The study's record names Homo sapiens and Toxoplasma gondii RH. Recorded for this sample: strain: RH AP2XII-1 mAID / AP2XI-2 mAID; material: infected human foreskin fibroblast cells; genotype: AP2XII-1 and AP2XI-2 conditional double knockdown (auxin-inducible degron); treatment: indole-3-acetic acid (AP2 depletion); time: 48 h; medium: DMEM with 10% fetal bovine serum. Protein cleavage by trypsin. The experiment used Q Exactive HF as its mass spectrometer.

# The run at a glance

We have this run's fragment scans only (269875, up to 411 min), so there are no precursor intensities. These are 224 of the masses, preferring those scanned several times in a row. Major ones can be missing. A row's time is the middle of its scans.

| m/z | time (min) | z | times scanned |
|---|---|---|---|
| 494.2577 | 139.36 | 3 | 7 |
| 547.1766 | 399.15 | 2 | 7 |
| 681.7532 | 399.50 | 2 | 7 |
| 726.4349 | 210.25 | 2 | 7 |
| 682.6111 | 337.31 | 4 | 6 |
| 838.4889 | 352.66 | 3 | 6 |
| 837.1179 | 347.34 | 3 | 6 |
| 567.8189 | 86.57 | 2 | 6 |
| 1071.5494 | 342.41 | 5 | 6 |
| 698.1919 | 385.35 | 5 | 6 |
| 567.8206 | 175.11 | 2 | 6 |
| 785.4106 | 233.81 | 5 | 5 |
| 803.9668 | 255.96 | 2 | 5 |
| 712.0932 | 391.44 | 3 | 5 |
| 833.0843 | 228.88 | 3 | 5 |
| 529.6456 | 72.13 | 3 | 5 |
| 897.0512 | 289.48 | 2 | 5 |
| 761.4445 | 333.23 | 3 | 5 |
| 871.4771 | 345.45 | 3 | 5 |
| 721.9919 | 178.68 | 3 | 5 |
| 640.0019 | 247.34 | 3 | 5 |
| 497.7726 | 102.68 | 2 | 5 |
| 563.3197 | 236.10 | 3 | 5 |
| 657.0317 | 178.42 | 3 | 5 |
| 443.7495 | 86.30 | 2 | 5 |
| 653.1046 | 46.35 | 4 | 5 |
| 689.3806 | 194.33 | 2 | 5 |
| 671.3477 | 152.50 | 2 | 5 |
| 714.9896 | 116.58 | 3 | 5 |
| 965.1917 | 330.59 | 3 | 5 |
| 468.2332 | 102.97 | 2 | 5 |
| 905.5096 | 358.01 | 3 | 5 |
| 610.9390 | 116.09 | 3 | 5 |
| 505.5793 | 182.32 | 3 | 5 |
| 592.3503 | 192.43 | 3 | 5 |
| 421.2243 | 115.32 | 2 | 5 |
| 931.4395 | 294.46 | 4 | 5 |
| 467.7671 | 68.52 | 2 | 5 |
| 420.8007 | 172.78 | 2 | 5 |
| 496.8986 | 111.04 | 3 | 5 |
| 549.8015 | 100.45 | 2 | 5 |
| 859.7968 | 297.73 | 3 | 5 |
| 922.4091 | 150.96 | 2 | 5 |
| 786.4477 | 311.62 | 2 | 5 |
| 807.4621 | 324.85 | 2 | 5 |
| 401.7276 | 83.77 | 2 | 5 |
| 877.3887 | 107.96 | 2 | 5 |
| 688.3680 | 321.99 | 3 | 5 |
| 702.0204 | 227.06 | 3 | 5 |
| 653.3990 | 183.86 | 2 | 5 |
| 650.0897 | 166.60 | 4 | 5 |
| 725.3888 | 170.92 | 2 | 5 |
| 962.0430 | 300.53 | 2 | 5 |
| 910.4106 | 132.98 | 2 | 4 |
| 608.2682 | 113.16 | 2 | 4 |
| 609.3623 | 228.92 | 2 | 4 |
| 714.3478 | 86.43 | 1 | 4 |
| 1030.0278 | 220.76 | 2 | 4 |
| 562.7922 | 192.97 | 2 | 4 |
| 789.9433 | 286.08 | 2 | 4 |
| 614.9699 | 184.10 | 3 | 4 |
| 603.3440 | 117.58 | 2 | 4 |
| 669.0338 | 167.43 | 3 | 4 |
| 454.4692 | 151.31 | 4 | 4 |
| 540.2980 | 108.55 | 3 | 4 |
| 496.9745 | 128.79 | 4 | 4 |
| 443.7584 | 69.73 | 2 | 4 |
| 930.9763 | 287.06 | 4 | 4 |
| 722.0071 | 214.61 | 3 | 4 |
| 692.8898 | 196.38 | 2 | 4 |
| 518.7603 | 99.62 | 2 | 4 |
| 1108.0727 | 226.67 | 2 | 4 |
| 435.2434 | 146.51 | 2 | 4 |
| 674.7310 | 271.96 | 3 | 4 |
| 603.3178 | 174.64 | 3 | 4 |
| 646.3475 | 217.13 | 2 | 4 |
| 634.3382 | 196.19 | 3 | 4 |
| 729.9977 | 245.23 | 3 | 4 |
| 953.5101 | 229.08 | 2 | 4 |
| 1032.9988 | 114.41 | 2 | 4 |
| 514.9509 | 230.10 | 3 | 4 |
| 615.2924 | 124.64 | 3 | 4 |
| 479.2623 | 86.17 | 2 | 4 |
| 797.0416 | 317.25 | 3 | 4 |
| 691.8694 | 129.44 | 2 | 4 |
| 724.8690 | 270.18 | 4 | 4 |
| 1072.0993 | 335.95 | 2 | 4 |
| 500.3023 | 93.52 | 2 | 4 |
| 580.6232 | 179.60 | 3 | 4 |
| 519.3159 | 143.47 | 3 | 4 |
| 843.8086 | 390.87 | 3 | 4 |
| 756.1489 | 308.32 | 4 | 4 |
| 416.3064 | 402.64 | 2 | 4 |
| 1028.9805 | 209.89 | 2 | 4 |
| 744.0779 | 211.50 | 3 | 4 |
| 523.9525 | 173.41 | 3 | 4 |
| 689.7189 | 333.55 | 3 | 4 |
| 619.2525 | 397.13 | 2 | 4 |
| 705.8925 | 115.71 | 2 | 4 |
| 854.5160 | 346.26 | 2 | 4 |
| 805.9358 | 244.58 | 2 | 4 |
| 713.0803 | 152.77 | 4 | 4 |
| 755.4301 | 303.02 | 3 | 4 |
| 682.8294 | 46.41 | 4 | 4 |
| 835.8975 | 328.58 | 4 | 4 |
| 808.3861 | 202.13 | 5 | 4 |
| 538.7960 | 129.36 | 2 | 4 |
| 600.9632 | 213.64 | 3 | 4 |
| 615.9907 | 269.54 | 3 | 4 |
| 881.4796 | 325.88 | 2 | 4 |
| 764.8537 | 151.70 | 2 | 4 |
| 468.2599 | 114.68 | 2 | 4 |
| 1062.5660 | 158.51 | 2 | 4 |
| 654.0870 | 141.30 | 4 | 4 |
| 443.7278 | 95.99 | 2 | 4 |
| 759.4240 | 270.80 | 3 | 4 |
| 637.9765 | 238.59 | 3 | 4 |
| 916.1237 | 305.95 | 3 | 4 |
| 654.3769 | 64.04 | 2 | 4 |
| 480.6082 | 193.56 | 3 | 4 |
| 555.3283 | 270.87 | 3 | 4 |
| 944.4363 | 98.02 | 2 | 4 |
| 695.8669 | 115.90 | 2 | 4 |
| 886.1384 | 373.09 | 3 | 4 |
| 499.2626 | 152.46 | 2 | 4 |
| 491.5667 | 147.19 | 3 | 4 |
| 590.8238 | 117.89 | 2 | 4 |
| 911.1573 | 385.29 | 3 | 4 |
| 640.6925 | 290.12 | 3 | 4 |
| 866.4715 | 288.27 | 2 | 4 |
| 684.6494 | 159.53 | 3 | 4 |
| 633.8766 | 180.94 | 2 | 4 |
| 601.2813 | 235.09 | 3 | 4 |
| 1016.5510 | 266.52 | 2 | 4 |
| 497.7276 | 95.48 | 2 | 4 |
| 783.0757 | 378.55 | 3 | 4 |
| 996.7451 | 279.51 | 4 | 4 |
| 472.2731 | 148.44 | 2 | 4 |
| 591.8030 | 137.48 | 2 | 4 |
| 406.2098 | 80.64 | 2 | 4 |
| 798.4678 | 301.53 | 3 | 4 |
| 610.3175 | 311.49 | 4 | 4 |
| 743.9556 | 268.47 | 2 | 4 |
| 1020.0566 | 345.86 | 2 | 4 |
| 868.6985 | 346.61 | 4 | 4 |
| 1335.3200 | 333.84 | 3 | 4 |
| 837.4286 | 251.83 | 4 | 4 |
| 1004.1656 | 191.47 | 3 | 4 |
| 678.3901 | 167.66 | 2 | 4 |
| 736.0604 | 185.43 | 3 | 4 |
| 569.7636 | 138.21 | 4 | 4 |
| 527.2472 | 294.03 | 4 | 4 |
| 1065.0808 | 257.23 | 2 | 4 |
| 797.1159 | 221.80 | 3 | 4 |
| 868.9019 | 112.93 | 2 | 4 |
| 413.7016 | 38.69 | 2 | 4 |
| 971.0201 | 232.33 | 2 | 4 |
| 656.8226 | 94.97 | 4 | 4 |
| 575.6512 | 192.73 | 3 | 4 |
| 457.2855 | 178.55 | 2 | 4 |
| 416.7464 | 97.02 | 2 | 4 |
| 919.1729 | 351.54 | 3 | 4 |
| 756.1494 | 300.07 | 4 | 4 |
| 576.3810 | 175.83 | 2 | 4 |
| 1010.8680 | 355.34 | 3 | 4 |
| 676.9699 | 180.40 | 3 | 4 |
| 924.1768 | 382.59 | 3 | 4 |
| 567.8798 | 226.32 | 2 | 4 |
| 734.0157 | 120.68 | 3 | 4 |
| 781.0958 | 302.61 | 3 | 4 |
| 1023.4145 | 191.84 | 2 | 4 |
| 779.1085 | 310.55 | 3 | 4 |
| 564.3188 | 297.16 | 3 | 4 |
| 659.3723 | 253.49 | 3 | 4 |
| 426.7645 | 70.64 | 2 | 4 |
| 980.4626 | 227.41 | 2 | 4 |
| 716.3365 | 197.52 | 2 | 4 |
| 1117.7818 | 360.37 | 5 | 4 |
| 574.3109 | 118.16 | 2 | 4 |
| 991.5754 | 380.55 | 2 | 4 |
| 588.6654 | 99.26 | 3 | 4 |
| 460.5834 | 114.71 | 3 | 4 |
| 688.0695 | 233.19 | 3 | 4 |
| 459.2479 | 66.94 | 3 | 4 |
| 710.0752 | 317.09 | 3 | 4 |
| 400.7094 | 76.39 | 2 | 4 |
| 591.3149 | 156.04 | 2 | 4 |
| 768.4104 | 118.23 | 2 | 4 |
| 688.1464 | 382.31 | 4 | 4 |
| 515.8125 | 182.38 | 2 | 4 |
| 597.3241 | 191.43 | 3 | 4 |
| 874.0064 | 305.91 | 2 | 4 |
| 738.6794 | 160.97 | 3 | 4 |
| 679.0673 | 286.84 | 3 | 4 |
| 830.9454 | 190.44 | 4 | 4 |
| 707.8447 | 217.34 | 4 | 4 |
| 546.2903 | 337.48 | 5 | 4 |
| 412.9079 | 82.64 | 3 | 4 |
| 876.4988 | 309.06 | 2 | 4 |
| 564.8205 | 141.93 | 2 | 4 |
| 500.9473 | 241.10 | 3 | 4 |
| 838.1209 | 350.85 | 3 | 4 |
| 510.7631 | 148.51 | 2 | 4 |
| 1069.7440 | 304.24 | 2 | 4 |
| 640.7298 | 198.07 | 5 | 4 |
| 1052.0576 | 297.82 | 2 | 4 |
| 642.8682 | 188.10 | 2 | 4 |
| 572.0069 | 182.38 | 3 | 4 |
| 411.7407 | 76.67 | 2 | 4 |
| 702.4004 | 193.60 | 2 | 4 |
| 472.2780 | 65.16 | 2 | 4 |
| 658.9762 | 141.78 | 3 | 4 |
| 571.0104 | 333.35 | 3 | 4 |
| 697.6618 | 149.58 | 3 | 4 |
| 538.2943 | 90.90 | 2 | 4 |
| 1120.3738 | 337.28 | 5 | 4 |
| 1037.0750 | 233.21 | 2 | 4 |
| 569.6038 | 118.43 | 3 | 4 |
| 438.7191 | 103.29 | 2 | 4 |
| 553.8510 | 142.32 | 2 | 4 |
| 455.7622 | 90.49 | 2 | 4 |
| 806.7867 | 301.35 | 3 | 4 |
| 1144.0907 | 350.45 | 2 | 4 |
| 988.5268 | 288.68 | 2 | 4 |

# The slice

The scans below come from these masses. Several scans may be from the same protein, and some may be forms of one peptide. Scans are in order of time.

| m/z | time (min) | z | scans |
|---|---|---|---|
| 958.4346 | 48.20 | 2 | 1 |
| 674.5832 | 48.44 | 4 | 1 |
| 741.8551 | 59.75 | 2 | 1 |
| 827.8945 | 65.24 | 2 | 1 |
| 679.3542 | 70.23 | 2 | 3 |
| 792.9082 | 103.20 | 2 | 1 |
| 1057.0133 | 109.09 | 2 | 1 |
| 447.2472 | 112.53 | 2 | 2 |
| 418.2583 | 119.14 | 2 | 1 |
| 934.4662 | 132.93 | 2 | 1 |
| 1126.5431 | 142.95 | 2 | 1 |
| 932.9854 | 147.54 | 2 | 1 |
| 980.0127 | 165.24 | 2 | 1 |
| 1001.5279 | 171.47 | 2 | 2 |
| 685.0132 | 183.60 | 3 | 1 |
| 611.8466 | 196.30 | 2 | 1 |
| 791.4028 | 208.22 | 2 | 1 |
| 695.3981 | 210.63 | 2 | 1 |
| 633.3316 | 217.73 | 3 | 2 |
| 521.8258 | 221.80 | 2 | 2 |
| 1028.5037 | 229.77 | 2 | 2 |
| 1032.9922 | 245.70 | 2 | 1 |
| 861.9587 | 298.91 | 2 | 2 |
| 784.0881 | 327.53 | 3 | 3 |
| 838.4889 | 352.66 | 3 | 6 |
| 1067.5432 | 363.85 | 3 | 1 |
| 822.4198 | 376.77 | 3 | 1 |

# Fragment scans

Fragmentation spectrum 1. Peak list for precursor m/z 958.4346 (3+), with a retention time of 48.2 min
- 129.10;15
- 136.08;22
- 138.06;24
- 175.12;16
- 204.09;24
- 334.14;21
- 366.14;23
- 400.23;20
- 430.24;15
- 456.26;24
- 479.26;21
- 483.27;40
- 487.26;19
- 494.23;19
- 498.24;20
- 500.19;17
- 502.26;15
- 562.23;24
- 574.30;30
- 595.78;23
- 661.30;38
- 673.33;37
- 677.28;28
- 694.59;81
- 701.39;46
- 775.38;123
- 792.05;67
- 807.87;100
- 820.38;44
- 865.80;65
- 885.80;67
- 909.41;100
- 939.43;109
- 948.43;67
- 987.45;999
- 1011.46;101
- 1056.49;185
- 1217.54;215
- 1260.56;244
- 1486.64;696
Identified fragments:
175.12 → y1 +R
400.23 → y4 +PGA
487.26 → y5 +S
574.30 → y6 +S
775.38 → y8 +NS
987.45 → y10 +PD
494.23 → y10^2+
1260.56 → y13 +SAD
1486.64 → y15 +PE
807.87 → y16^2+ +K
1056.49 → y21^2+
334.14 → b3-H2O
136.08 → immonium Y
Best match: TSYSSAYSSSHVKPESADPDNSSSPGAR picked at isotope +2 (0.90)
Protein: DnaJ domain-containing protein (BN1205_074290, A0A125YMY5, Toxoplasma gondii)

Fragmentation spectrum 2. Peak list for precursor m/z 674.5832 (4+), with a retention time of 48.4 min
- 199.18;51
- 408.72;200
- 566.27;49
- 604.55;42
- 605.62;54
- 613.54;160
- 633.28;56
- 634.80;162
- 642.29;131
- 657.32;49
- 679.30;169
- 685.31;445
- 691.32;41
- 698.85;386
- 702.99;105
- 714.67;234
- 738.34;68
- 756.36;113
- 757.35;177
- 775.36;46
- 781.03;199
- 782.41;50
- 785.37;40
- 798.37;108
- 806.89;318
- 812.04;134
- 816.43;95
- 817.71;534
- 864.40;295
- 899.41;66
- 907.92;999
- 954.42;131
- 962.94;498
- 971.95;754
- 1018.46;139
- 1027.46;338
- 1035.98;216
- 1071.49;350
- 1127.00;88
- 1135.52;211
Identified fragments:
816.43 → y6
408.72 → y6^2+
566.27 → y9^2+ +AED
634.80 → y10^2+ +H
698.85 → y11^2+ +K
756.36 → y12^2+ +D
806.89 → y13^2+ +T
864.40 → y14^2+ +D
907.92 → y15^2+ +S
605.62 → y15^3+
971.95 → y16^2+ +Q
1035.98 → y17^2+ +Q
1071.49 → y18^2+ +A
714.67 → y18^3+
738.34 → y19^3+ +A
1135.52 → y20^2+ +G
757.35 → y20^3+
781.03 → y21^3+ +A
798.37 → y13-NH3^2+
899.41 → y15-NH3^2+
962.94 → y16-H2O^2+
1027.46 → y17-NH3^2+
1127.00 → y20-NH3^2+
199.18 → a2
Best match: LLQAGAAQQSDTDKHAEDERENLR (0.99)
Protein: Uncharacterized protein (BN1205_057550, V4YPS5, Toxoplasma gondii)

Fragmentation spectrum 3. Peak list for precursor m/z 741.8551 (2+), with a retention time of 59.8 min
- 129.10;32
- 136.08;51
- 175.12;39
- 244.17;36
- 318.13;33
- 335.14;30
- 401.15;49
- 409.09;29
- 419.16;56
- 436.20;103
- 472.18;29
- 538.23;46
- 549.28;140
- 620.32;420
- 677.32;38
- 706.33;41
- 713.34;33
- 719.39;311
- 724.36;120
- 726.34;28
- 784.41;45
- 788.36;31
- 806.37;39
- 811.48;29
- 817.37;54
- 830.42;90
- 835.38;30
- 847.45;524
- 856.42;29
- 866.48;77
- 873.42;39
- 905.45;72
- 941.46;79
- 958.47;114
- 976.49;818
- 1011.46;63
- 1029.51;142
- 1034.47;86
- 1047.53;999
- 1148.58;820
Identified fragments:
175.12 → y1 +R
436.20 → y3 +C[Carbamidomethyl]T
549.28 → y4 +L
620.32 → y5 +A
719.39 → y6 +V
847.45 → y7 +Q
976.49 → y8 +E
1148.58 → y10 +TA
335.14 → b3 +GNY
830.42 → y7-NH3
958.47 → y8-H2O
1029.51 → b10-H2O
136.08 → immonium Y
Best match: GNYTAEQVALC[Carbamidomethyl]TR (0.99)
Protein: DnaJ domain-containing protein (BN1205_074290, A0A125YMY5, Toxoplasma gondii)

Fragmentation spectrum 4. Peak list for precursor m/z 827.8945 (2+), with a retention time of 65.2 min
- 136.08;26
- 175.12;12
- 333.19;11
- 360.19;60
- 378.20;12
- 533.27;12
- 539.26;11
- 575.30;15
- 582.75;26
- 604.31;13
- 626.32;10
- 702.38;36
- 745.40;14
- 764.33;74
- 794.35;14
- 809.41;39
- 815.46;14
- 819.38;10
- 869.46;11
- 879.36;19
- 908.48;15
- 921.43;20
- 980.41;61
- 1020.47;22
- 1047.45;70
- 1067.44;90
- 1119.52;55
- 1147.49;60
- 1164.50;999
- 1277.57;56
Identified fragments:
175.12 → y1 +R
333.19 → y3 +TG
533.27 → y5 +AE
604.31 → y6 +A
764.33 → y7 +C[Carbamidomethyl]
879.36 → y8 +D
980.41 → y9 +T
1067.44 → y10 +S
1164.50 → y11 +P
582.75 → y11^2+
1277.57 → y12 +L
378.20 → b3 +LTY
360.19 → b3-H2O
819.38 → precursor-NH3^2+
136.08 → immonium Y
Best match: LTYLPSTDC[Carbamidomethyl]AAETGR (0.99)
Protein: Uncharacterized protein (BN1205_057550, V4YPS5, Toxoplasma gondii)

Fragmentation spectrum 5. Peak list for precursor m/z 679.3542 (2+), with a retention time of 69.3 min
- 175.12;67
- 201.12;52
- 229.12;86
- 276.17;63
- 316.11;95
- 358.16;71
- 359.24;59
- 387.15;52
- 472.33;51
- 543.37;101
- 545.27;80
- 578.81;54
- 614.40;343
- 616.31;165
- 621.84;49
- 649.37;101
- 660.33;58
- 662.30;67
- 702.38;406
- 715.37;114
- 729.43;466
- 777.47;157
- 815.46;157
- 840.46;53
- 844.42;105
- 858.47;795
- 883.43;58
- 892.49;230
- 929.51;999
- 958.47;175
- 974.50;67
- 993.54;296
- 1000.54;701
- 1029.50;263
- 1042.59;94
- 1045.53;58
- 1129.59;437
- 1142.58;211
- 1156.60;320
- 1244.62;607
Identified fragments:
175.12 → y1 +R
359.24 → y3 +IA
472.33 → y4 +I
543.37 → y5 +A
614.40 → y6 +A
729.43 → y7 +D
858.47 → y8 +E
929.51 → y9 +A
1000.54 → y10 +A
1129.59 → y11 +E
1244.62 → y12 +D
229.12 → b2 +ID
358.16 → b3 +E
840.46 → y8-H2O
201.12 → a2
316.11 → int. DEA
387.15 → int. DEAA
Best match: IDEAAEDAAIIAR (0.99)
Protein: Uncharacterized protein (BN1205_057550, V4YPS5, Toxoplasma gondii)
Another precursor seems to contribute: LVLANEVAGPDTR/2 at m/z 677.87, with y2 276.17, y5 545.27, y6 616.31, y7 715.37, y8 844.42, y9 958.47, y10 1029.50, y11 1142.58

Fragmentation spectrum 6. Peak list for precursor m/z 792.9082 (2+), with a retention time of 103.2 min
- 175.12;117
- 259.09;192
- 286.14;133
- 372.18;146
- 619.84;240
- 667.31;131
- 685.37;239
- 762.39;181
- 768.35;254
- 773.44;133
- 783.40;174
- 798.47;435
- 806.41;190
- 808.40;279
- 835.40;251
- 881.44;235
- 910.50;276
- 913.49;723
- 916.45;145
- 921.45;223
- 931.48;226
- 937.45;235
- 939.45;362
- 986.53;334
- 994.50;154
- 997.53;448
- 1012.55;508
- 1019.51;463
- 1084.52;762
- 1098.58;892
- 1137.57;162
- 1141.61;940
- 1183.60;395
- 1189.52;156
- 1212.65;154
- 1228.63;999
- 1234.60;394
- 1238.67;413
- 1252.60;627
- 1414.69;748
Identified fragments:
175.12 → y1 +R
685.37 → y5
798.47 → y6 +I
913.49 → y7 +D
1012.55 → y8 +V
1141.61 → y9 +E
1228.63 → y10 +S
1414.69 → y12 +DA
286.14 → b3 +AVD
Best match: AVDASEVDIYHLPR (0.99)
Protein: glutamine--fructose-6-phosphate transaminase (isomerizing) (BN1205_024220, A0A0F7V0Q8, Toxoplasma gondii)
Another precursor seems to contribute: EELLTSHEVVDLAK/2 at m/z 791.92, with b2 259.09, b3 372.18, y7 773.44, y8 910.50, b8 939.45, y9 997.53, y10 1098.58, b11 1252.60

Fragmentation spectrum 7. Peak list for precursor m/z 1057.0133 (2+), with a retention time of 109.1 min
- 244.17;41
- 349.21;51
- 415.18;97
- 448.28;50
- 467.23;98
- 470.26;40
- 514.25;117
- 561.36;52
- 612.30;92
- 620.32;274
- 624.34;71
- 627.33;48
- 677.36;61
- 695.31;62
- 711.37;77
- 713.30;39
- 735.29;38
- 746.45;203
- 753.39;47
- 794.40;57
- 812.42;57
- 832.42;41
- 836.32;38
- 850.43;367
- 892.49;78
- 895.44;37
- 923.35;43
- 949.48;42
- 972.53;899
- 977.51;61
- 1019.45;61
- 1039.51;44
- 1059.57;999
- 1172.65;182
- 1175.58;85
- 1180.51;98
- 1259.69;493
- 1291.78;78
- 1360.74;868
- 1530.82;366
Identified fragments:
349.21 → y3 +TTK
448.28 → y4 +V
561.36 → y5 +L
746.45 → y7 +GQ
972.53 → y9 +PE
1059.57 → y10 +S
1172.65 → y11 +I
1259.69 → y12 +S
1360.74 → y13 +T
1530.82 → y15 +GI
735.29 → b7-H2O
836.32 → b8-H2O
923.35 → b9-H2O
624.34 → int. PEGQLV
Best match: GYDSC[Carbamidomethyl]GITSISPEGQLVTTK (0.99)
Protein: glutamine--fructose-6-phosphate transaminase (isomerizing) (BN1205_024220, A0A0F7V0Q8, Toxoplasma gondii)

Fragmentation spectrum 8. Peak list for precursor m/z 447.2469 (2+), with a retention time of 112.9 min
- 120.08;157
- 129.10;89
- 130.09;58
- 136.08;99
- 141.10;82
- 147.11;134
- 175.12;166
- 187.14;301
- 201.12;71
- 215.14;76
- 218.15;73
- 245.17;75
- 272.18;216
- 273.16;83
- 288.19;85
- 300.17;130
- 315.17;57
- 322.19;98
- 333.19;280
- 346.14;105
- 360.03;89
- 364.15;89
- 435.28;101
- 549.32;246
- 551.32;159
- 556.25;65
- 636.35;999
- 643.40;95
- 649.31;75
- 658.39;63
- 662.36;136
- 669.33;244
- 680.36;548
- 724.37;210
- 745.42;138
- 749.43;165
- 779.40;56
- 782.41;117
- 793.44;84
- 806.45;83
Identified fragments:
175.12 → y1 +R
322.19 → y2 +F
435.28 → y3 +L
549.32 → y4 +N
636.35 → y5 +S
749.43 → y6 +L
806.45 → y7 +G
315.17 → int. LSN
120.08 → immonium F
Best match: SGLSNLFR (0.99)
Protein: Uncharacterized protein (BN1205_057550, V4YPS5, Toxoplasma gondii)

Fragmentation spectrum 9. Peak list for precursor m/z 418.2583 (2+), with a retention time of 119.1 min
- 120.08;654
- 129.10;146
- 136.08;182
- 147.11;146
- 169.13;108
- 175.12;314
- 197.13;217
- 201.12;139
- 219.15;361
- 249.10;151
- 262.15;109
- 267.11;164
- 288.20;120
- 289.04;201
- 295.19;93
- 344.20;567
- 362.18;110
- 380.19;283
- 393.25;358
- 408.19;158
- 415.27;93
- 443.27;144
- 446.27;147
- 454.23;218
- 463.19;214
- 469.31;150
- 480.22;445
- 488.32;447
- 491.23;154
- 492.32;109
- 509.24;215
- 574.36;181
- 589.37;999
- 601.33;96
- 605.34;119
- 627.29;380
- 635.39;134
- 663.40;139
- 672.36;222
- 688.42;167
Identified fragments:
147.11 → y1 +K
393.25 → y3 +FV
492.32 → y4 +V
589.37 → y5 +P
295.19 → y5^2+
344.20 → b3 +VFP
443.27 → b4 +V
129.10 → y1-H2O
219.15 → a2
415.27 → a4
120.08 → immonium F
Best match: VFPVFVK (0.98)
Protein: Uncharacterized protein (BN1205_057550, V4YPS5, Toxoplasma gondii)

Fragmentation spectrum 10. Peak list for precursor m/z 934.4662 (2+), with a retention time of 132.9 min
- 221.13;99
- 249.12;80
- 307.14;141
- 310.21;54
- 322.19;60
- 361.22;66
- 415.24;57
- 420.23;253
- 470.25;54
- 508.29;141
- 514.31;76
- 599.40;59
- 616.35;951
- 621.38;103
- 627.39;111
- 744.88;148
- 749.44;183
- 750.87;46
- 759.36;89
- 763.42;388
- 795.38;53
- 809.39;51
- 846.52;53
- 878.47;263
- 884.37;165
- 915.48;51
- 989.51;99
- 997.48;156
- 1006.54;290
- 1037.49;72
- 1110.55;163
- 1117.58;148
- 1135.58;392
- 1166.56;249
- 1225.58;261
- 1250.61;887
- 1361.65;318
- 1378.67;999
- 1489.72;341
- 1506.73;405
Identified fragments:
361.22 → y3 +VSR
508.29 → y4 +F
621.38 → y5 +L
749.44 → y6 +Q
878.47 → y7 +E
1006.54 → y8 +Q
1135.58 → y9 +E
1250.61 → y10 +D
1378.67 → y11 +Q
1506.73 → y12 +Q
249.12 → b2 +TF
989.51 → y8-NH3
1117.58 → y9-H2O
1361.65 → y11-NH3
744.88 → y12-H2O^2+
1489.72 → b12-H2O
221.13 → a2
Best match: TFLQQDEQEQLFVSR (0.99)
Protein: Uncharacterized protein (BN1205_057550, V4YPS5, Toxoplasma gondii)

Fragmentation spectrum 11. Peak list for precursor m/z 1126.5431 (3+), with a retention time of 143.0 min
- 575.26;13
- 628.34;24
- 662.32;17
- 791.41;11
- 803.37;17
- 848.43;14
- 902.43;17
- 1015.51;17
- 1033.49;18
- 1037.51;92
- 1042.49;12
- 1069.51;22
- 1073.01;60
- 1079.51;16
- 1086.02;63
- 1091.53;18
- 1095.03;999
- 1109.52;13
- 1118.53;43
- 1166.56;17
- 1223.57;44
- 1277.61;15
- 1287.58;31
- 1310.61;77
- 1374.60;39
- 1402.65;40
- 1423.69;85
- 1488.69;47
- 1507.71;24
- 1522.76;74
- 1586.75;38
Identified fragments:
575.26 → y11^2+
1402.65 → y14 +PGV
1586.75 → y16 +AL
1091.53 → y22^2+
1287.58 → y13-H2O
1033.49 → y21-NH3^2+
Best match: EPLAGSLEVPSDVHSGQSALPGVGGAEETDDVTR picked at isotope +1 (0.25); alternatively EPLAGSLEVPSDVHSGQ[Deamidated]SALPGVGGAEETDDVTR (0.15); alternatively NVDATSQSRLASC[Carbamidomethyl]DGSFSSLFSRNQTSLVSR (0.15); alternatively something else (0.45)
Protein: Uncharacterized protein (TGRH88_008320, A0A7J6KF11, Toxoplasma gondii), if the peptide is right

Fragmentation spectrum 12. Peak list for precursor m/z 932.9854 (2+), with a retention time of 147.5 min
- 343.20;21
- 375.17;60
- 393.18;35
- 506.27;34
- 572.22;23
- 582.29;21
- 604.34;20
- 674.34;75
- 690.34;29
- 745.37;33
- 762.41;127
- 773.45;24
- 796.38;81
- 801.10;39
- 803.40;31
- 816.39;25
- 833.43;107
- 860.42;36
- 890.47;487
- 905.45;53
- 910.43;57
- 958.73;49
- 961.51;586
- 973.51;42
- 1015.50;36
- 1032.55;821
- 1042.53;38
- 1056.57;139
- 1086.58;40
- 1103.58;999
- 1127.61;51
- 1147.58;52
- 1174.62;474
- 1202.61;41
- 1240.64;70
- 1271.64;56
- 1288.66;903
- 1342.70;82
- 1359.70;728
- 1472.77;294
Identified fragments:
604.34 → y6
762.41 → y8 +SA
890.47 → y10 +GA
961.51 → y11 +A
1032.55 → y12 +A
1103.58 → y13 +A
1174.62 → y14 +A
1288.66 → y15 +N
1359.70 → y16 +A
393.18 → b3 +YTQ
506.27 → b4 +L
1271.64 → y15-NH3
375.17 → b3-H2O
816.39 → b8-NH3
1015.50 → b11-NH3
343.20 → int. TQL
Best match: YTQLANAAAAGASALASASR (0.99)
Protein: Uncharacterized protein (BN1205_057550, V4YPS5, Toxoplasma gondii)

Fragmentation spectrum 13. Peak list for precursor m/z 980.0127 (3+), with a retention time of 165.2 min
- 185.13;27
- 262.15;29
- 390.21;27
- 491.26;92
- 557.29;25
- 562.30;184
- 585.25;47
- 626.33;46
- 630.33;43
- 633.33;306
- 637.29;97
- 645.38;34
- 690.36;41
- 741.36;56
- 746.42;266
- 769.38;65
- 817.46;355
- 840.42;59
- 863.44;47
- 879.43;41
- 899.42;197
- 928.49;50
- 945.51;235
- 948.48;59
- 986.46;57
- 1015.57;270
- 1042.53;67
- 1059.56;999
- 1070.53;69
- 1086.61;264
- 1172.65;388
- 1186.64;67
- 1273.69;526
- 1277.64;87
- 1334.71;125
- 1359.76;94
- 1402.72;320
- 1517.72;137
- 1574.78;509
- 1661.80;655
Identified fragments: none
Best match: unknown
Several fragments fit a peptide of similar m/z: ALLSGDETLNQALAATQSR/2 at m/z 980.01, with b2 185.13, y2 262.15, y3 390.21, y4 491.26, b6 557.29, y5 562.30, y6 633.33, y7 746.42, y8 817.46, y9 945.51, y10 1059.56, y11 1172.65, y12 1273.69, y13 1402.72, y15 1574.78, y16 1661.80

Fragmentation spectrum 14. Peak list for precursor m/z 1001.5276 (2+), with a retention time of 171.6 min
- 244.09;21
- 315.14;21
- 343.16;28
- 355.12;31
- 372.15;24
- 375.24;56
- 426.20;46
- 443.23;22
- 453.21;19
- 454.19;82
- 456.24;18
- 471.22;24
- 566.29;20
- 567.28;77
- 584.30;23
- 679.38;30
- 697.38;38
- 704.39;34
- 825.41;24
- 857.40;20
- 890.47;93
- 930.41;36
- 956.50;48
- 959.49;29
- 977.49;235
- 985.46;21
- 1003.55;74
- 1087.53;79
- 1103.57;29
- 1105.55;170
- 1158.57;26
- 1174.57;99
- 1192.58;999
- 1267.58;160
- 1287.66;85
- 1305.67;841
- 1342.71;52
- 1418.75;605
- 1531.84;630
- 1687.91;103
Identified fragments:
375.24 → y3 +TVR
704.39 → y6 +TLD
890.47 → y8 +GE
977.49 → y9 +S
1105.55 → y10 +Q
1192.58 → y11 +S
1305.67 → y12 +L
1418.75 → y13 +L
1531.84 → y14 +L
1687.91 → y16 +GV
244.09 → b2 +QD
372.15 → b4 +AG
471.22 → b5 +V
584.30 → b6 +L
697.38 → b7 +L
959.49 → y9-H2O
1087.53 → y10-H2O
1174.57 → y11-H2O
1287.66 → y12-H2O
355.12 → b4-NH3
453.21 → b5-H2O
454.19 → b5-NH3
566.29 → b6-H2O
567.28 → b6-NH3
679.38 → b7-H2O
443.23 → a5
343.16 → int. DAGV
Best match: QDAGVLLLSQSGETLDTVR (0.99)
Protein: glutamine--fructose-6-phosphate transaminase (isomerizing) (BN1205_024220, A0A0F7V0Q8, Toxoplasma gondii)

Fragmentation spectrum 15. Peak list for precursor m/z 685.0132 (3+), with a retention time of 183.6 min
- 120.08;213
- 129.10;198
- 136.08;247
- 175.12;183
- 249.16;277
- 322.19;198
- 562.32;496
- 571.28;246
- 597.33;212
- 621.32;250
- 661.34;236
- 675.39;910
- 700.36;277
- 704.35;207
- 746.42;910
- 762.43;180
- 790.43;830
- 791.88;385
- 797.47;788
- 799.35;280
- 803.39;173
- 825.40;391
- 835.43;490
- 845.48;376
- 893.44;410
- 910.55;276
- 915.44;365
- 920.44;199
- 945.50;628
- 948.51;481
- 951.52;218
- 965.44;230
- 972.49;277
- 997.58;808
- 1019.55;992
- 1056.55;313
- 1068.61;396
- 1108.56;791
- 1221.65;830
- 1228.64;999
Identified fragments:
175.12 → y1 +R
797.47 → y7
910.55 → y8 +L
997.58 → y9 +S
1068.61 → y10 +A
1228.64 → y11 +C[Carbamidomethyl]
945.50 → y17^2+
249.16 → a2
120.08 → immonium F
136.08 → immonium Y
Best match: YISNFEAC[Carbamidomethyl]ASLIGLTHTR (0.90)
Protein: Uncharacterized protein (BN1205_057550, V4YPS5, Toxoplasma gondii)

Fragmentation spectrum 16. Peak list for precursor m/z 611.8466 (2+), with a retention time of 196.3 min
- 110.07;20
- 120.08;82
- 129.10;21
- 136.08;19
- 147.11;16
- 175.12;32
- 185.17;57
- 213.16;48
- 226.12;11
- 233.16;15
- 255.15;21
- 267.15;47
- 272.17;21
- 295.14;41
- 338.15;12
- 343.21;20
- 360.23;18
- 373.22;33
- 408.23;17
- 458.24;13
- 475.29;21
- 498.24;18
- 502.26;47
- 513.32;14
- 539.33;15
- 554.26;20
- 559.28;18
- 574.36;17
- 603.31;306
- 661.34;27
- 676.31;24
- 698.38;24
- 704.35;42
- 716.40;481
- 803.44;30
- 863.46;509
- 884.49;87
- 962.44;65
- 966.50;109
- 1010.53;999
Identified fragments:
175.12 → y1 +R
272.17 → y2 +P
373.22 → y3 +T
502.26 → y4 +E
603.31 → y5 +T
716.40 → y6 +L
863.46 → y7 +F
1010.53 → y8 +F
213.16 → b2 +LV
360.23 → b3 +F
255.15 → y2-NH3
185.17 → a2
267.15 → int. FF-CO
295.14 → int. FF
408.23 → int. FFL
120.08 → immonium F
Best match: LVFFLTETPR (0.99)
Protein: Uncharacterized protein (BN1205_057550, V4YPS5, Toxoplasma gondii)

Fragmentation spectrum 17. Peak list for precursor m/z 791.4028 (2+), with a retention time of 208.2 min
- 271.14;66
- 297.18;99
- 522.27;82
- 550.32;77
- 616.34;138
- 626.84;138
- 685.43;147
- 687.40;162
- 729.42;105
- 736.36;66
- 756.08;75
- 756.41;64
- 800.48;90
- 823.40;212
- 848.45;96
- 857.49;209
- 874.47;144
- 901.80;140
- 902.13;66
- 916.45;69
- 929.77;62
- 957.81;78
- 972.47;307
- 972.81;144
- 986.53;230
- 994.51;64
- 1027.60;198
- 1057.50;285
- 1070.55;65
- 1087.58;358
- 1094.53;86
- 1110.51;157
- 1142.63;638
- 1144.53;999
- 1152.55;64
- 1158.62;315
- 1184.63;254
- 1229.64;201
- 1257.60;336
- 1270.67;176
Identified fragments:
522.27 → y4
736.36 → y6 +VD
823.40 → y7 +S
1057.50 → y9 +SF
1144.53 → y10 +S
Best match: GGPLLSSFSVDEFAR (0.90)
Protein: Uncharacterized protein (BN1205_057550, V4YPS5, Toxoplasma gondii)

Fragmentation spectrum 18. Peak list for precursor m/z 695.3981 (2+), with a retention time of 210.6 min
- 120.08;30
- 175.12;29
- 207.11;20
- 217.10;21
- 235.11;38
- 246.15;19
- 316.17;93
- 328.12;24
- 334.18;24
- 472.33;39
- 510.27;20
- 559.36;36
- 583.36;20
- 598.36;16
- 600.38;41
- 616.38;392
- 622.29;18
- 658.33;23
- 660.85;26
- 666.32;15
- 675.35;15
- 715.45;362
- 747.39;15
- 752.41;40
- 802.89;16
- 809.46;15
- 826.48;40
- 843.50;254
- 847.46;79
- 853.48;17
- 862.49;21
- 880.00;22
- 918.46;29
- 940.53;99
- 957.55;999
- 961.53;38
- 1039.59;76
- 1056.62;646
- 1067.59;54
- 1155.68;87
Identified fragments:
175.12 → y1 +R
472.33 → y4 +LLA
559.36 → y5 +S
616.38 → y6 +G
715.45 → y7 +V
843.50 → y8 +Q
957.55 → y9 +N
1056.62 → y10 +V
1155.68 → y11 +V
235.11 → b2 +FS
334.18 → b3 +V
675.35 → b6 +VNQ
918.46 → b9 +VGS
826.48 → y8-NH3
940.53 → y9-NH3
1039.59 → y10-NH3
217.10 → b2-H2O
316.17 → b3-H2O
207.11 → a2
120.08 → immonium F
Best match: FSVVNQVGSLLAR (0.99)
Protein: glutamine--fructose-6-phosphate transaminase (isomerizing) (BN1205_024220, A0A0F7V0Q8, Toxoplasma gondii)

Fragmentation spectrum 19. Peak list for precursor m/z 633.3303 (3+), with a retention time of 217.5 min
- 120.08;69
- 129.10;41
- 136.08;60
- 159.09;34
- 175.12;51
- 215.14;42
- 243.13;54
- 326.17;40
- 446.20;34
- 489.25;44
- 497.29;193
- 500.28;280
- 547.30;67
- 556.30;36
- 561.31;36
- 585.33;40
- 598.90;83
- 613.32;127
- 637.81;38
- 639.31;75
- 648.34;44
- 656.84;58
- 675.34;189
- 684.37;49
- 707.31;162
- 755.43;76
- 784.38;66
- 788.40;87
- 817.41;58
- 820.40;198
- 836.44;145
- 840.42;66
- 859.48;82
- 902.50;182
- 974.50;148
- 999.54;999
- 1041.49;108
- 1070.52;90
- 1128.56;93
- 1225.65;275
Identified fragments:
684.37 → y5
755.43 → y6 +A
902.50 → y7 +F
999.54 → y8 +P
500.28 → y8^2+
1128.56 → y9 +E
1225.65 → y10 +P
613.32 → y10^2+
656.84 → y11^2+ +S
129.10 → y1-H2O
648.34 → y11-NH3^2+
326.17 → b3-H2O
215.14 → int. TI
243.13 → int. IE
639.31 → int. PFAHW
120.08 → immonium F
159.09 → immonium W
Best match: ETIELSPEPFAHWTLK (0.90)
Protein: glutamine--fructose-6-phosphate transaminase (isomerizing) (BN1205_024220, A0A0F7V0Q8, Toxoplasma gondii)

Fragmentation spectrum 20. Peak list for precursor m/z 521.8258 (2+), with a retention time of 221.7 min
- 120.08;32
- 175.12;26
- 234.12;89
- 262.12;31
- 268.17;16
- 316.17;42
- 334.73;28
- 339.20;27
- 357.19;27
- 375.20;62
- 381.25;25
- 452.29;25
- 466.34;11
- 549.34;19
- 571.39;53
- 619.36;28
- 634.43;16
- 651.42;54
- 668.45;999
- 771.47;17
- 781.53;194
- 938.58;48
Identified fragments:
175.12 → y1 +R
571.39 → y5
668.45 → y6 +P
334.73 → y6^2+
781.53 → y7 +L
262.12 → b2 +NF
375.20 → b3 +L
651.42 → y6-NH3
357.19 → b3-H2O
234.12 → a2
268.17 → int. LPG
381.25 → int. LPGL
120.08 → immonium F
Best match: NFLPGLLLR (0.99)
Protein: Uncharacterized protein (BN1205_057550, V4YPS5, Toxoplasma gondii)

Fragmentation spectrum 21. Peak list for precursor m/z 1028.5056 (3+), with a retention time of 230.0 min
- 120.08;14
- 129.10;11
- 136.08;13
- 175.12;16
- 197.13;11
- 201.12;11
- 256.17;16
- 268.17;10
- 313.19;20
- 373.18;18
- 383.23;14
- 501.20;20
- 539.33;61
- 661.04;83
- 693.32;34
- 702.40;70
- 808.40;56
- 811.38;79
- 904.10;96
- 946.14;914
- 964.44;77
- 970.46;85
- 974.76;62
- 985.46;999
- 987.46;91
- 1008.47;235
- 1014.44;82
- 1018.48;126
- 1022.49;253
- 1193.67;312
Identified fragments: none
Best match: unidentified

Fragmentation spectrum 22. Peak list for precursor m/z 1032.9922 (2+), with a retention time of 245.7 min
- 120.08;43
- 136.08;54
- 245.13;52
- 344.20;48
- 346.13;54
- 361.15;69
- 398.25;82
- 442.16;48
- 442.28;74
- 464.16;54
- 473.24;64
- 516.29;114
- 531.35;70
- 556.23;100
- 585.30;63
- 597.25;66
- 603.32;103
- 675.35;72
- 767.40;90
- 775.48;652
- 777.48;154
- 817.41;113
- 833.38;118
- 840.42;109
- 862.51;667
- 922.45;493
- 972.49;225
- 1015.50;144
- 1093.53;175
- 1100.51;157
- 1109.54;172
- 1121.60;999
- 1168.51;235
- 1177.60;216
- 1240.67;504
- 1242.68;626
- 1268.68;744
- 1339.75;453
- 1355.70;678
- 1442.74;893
Identified fragments:
531.35 → y5
775.48 → y7 +PF
862.51 → y8 +S
1121.60 → y10 +C[Carbamidomethyl]V
1268.68 → y11 +F
1355.70 → y12 +S
1442.74 → y13 +S
346.13 → b3 +SEE
442.16 → b5-H2O
245.13 → int. PF
120.08 → immonium F
136.08 → immonium Y
Best match: SEEGGYSSFC[Carbamidomethyl]VSPFSALIK (0.90)
Protein: Uncharacterized protein (BN1205_057550, V4YPS5, Toxoplasma gondii)

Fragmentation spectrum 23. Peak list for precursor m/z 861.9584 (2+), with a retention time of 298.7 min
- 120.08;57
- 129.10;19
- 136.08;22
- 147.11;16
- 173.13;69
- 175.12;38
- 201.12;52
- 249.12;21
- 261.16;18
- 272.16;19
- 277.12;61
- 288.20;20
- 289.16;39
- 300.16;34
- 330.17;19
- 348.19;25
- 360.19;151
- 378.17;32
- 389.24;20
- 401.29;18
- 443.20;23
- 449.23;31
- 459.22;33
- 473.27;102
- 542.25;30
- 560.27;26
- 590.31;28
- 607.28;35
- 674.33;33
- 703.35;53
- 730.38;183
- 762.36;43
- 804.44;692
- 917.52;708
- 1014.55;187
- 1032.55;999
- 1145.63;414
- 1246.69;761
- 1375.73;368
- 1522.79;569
Identified fragments:
175.12 → y1 +R
288.20 → y2 +L
401.29 → y3 +L
804.44 → y6 +GW[Dioxidation]Q
917.52 → y7 +I
1032.55 → y8 +D
1145.63 → y9 +L
1246.69 → y10 +T
1375.73 → y11 +E
1522.79 → y12 +F
201.12 → b2 +TV
348.19 → b3 +F
730.38 → y5-NH3
1014.55 → y8-H2O
459.22 → b4-H2O
560.27 → b5-H2O
173.13 → a2
249.12 → int. FE-CO
277.12 → int. FE
378.17 → int. FET
120.08 → immonium F
Best match: TVFETLDIGW[Dioxidation]QLLR (0.85); alternatively something else (0.15)
Protein: V-type proton ATPase subunit B, brain isoform (ATP6V1B2, P21281, Homo sapiens)

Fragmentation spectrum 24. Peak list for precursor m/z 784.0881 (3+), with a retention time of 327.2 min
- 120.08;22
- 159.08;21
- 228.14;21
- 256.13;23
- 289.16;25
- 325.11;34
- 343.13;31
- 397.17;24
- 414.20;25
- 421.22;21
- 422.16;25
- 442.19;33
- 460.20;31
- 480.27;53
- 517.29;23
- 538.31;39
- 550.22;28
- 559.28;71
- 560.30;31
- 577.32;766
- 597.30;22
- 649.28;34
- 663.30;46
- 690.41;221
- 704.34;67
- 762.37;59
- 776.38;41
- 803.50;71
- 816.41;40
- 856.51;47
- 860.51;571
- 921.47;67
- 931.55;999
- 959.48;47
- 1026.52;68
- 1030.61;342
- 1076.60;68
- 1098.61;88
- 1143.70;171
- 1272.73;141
Identified fragments:
480.27 → y4
577.32 → y5 +P
289.16 → y5^2+
690.41 → y6 +L
803.50 → y7 +L
860.51 → y8 +G
931.55 → y9 +A
1030.61 → y10 +V
1143.70 → y11 +L
1272.73 → y12 +E
460.20 → b5
559.28 → b6 +V
560.30 → y5-NH3
343.13 → b4-H2O
442.19 → b5-H2O
228.14 → int. VQ
422.16 → int. YEE
550.22 → int. QYEE
Best match: ADSSVVVQYEELVAGLLPPHAR (0.99)
Protein: Uncharacterized protein (BN1205_057550, V4YPS5, Toxoplasma gondii)

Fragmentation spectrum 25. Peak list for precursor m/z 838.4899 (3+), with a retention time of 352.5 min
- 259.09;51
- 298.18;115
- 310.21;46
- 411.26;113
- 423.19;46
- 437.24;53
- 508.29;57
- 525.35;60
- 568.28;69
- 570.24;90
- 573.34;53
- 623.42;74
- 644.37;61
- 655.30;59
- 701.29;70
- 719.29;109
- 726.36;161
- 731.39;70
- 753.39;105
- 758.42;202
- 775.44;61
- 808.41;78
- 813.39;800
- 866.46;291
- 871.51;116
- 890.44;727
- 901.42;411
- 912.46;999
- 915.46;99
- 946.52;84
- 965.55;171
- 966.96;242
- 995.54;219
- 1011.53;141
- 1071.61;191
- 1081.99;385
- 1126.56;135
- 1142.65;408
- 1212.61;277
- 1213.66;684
Identified fragments:
573.34 → y5
644.37 → y6 +A
758.42 → y7 +N
871.51 → y8 +L
1071.61 → y10 +SL
1142.65 → y11 +A
995.54 → y19^2+
298.18 → b3 +TPV
411.26 → b4 +I
623.42 → b6 +LV
731.39 → y14-NH3^2+
Best match: TPVILVLLADQHAASLLNAAQQVK (0.90)
Protein: glutamine--fructose-6-phosphate transaminase (isomerizing) (BN1205_024220, A0A0F7V0Q8, Toxoplasma gondii)

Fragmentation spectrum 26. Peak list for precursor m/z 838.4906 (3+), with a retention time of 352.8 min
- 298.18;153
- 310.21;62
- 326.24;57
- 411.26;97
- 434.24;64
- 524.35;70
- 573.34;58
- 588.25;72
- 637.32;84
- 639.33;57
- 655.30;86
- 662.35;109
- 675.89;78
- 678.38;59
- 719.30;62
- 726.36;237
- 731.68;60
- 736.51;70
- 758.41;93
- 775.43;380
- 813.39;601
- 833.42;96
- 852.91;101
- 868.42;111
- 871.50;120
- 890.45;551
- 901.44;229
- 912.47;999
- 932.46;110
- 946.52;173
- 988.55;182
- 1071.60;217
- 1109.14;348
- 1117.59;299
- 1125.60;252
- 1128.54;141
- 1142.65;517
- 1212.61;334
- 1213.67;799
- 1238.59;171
The same precursor as scan 25 and at about the same time. The peaks in common include scan 25's b3, b4, y5, y7, y8, y10 and y11.
Identified fragments:
573.34 → y5
758.41 → y7 +NA
871.50 → y8 +L
1071.60 → y10 +SL
1142.65 → y11 +A
1213.67 → y12 +A
675.89 → y13^2+ +H
298.18 → b3 +TPV
411.26 → b4 +I
524.35 → b5 +L
736.51 → b7 +VL
310.21 → int. PVI
326.24 → int. VIL
Best match: TPVILVLLADQHAASLLNAAQQVK (0.90)
Protein: glutamine--fructose-6-phosphate transaminase (isomerizing) (BN1205_024220, A0A0F7V0Q8, Toxoplasma gondii)

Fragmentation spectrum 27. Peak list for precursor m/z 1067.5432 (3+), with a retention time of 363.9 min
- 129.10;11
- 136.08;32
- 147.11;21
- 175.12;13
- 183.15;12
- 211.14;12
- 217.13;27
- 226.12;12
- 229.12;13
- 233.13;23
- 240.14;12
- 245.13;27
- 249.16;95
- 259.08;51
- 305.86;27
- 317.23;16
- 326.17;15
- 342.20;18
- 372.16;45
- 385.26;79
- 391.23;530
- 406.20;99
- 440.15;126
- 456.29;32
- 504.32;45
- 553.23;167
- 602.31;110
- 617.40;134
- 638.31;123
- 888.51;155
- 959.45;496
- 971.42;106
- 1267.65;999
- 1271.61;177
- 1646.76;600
Identified fragments:
147.11 → y1 +K
391.23 → y3 +PF
504.32 → y4 +L
617.40 → y5 +L
888.51 → y8 +VGD
1267.65 → y23^2+
406.20 → b3 +LYE
553.23 → b4 +M[Oxidation]
129.10 → y1-H2O
249.16 → a2
183.15 → int. LP-CO
211.14 → int. LP
217.13 → int. PF-CO
229.12 → int. DL
245.13 → int. PF
342.20 → int. DLL
440.15 → int. YEM[Oxidation]
136.08 → immonium Y
Best match: LYEM[Oxidation]LPSFNASAVRPEDLFDVGDLLPFK picked at isotope +1 (0.90)
Protein: Uncharacterized protein (BN1205_057550, V4YPS5, Toxoplasma gondii)

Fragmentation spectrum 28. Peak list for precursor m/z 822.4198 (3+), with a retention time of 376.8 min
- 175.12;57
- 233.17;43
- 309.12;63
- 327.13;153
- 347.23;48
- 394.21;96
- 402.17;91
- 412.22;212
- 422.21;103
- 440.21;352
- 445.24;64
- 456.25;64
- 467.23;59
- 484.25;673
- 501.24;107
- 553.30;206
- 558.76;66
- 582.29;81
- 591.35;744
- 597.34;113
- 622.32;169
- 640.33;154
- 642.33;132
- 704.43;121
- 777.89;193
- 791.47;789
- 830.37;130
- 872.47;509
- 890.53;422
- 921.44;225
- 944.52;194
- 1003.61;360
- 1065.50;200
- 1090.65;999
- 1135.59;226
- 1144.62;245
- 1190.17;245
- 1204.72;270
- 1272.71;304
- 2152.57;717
Identified fragments:
175.12 → y1 +R
484.25 → y4 +PPD
597.34 → y5 +L
872.47 → y7 +QF
921.44 → b10
467.23 → y4-NH3
233.17 → a2
Best match: LFGGDTSTAAIEM[Oxidation]VLAQFLPPDR (0.60); alternatively something else (0.40)
Protein: Uncharacterized protein (BN1205_057550, V4YPS5, Toxoplasma gondii), if the peptide is right

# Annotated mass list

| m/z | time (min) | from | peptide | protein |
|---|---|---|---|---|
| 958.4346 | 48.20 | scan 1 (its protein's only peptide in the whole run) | TSYSSAYSSSHVKPESADPDNSSSPGAR picked at isotope +2 | DnaJ domain-containing protein (A0A125YMY5) (rests on one peptide) |
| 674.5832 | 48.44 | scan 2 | LLQAGAAQQSDTDKHAEDERENLR | Uncharacterized protein (V4YPS5) |
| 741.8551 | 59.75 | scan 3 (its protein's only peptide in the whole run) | GNYTAEQVALC[Carbamidomethyl]TR | DnaJ domain-containing protein (A0A125YMY5) (rests on one peptide) |
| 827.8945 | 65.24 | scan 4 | LTYLPSTDC[Carbamidomethyl]AAETGR | Uncharacterized protein (V4YPS5) |
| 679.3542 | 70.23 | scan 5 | IDEAAEDAAIIAR | Uncharacterized protein (V4YPS5) |
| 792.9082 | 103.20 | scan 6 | AVDASEVDIYHLPR | glutamine--fructose-6-phosphate transaminase (isomerizing) (A0A0F7V0Q8) |
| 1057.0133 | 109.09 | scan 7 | GYDSC[Carbamidomethyl]GITSISPEGQLVTTK | glutamine--fructose-6-phosphate transaminase (isomerizing) (A0A0F7V0Q8) |
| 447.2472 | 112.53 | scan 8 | SGLSNLFR | Uncharacterized protein (V4YPS5) |
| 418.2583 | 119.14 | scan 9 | VFPVFVK | Uncharacterized protein (V4YPS5) |
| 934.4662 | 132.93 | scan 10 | TFLQQDEQEQLFVSR | Uncharacterized protein (V4YPS5) |
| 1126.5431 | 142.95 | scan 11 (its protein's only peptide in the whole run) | EPLAGSLEVPSDVHSGQSALPGVGGAEETDDVTR picked at isotope +1 (only a guess) | Uncharacterized protein (A0A7J6KF11), if the peptide is right (rests on one peptide) |
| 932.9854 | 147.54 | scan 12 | YTQLANAAAAGASALASASR | Uncharacterized protein (V4YPS5) |
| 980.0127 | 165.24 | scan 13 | unlabelled | - |
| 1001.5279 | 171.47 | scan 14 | QDAGVLLLSQSGETLDTVR | glutamine--fructose-6-phosphate transaminase (isomerizing) (A0A0F7V0Q8) |
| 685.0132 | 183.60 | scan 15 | YISNFEAC[Carbamidomethyl]ASLIGLTHTR | Uncharacterized protein (V4YPS5) |
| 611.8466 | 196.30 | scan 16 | LVFFLTETPR | Uncharacterized protein (V4YPS5) |
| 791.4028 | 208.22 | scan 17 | GGPLLSSFSVDEFAR | Uncharacterized protein (V4YPS5) |
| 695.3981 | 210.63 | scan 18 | FSVVNQVGSLLAR | glutamine--fructose-6-phosphate transaminase (isomerizing) (A0A0F7V0Q8) |
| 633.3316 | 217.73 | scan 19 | ETIELSPEPFAHWTLK | glutamine--fructose-6-phosphate transaminase (isomerizing) (A0A0F7V0Q8) |
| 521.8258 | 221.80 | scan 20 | NFLPGLLLR | Uncharacterized protein (V4YPS5) |
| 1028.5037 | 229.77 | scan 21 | unlabelled | - |
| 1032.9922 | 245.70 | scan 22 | SEEGGYSSFC[Carbamidomethyl]VSPFSALIK | Uncharacterized protein (V4YPS5) |
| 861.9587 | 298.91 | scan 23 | TVFETLDIGW[Dioxidation]QLLR | ATP6V1B2 |
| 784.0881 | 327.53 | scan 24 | ADSSVVVQYEELVAGLLPPHAR | Uncharacterized protein (V4YPS5) |
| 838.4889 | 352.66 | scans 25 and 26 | TPVILVLLADQHAASLLNAAQQVK | glutamine--fructose-6-phosphate transaminase (isomerizing) (A0A0F7V0Q8) |
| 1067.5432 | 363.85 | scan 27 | LYEM[Oxidation]LPSFNASAVRPEDLFDVGDLLPFK picked at isotope +1 | Uncharacterized protein (V4YPS5) |
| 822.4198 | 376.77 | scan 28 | LFGGDTSTAAIEM[Oxidation]VLAQFLPPDR (uncertain) | Uncharacterized protein (V4YPS5), if the peptide is right |

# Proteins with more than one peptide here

- Scans 1 and 3: 2 peptides of DnaJ domain-containing protein (BN1205_074290, A0A125YMY5, Toxoplasma gondii). These scans cover residues 117-144 and 195-207 of its 476 residues.
- Scans 2, 4, 5, 8, 9, 10, 12, 15, 16, 17, 20, 22, 24 and 27: 14 peptides of Uncharacterized protein (BN1205_057550, V4YPS5, Toxoplasma gondii). These scans cover residues 39-60, 437-460, 808-822, 967-986, 1191-1200, 1364-1376, 1393-1401, 1406-1412, 1497-1524, 1528-1546, 1587-1601, 1624-1631, 1659-1673 and 1710-1727 of its 1776 residues. Scan 28 may belong here too.
- Scans 6, 7, 14, 18, 19, 25 and 26: 6 peptides of glutamine--fructose-6-phosphate transaminase (isomerizing) (BN1205_024220, A0A0F7V0Q8, Toxoplasma gondii). These scans cover residues 276-295, 525-540, 614-646, 659-671 and 806-829 of its 898 residues.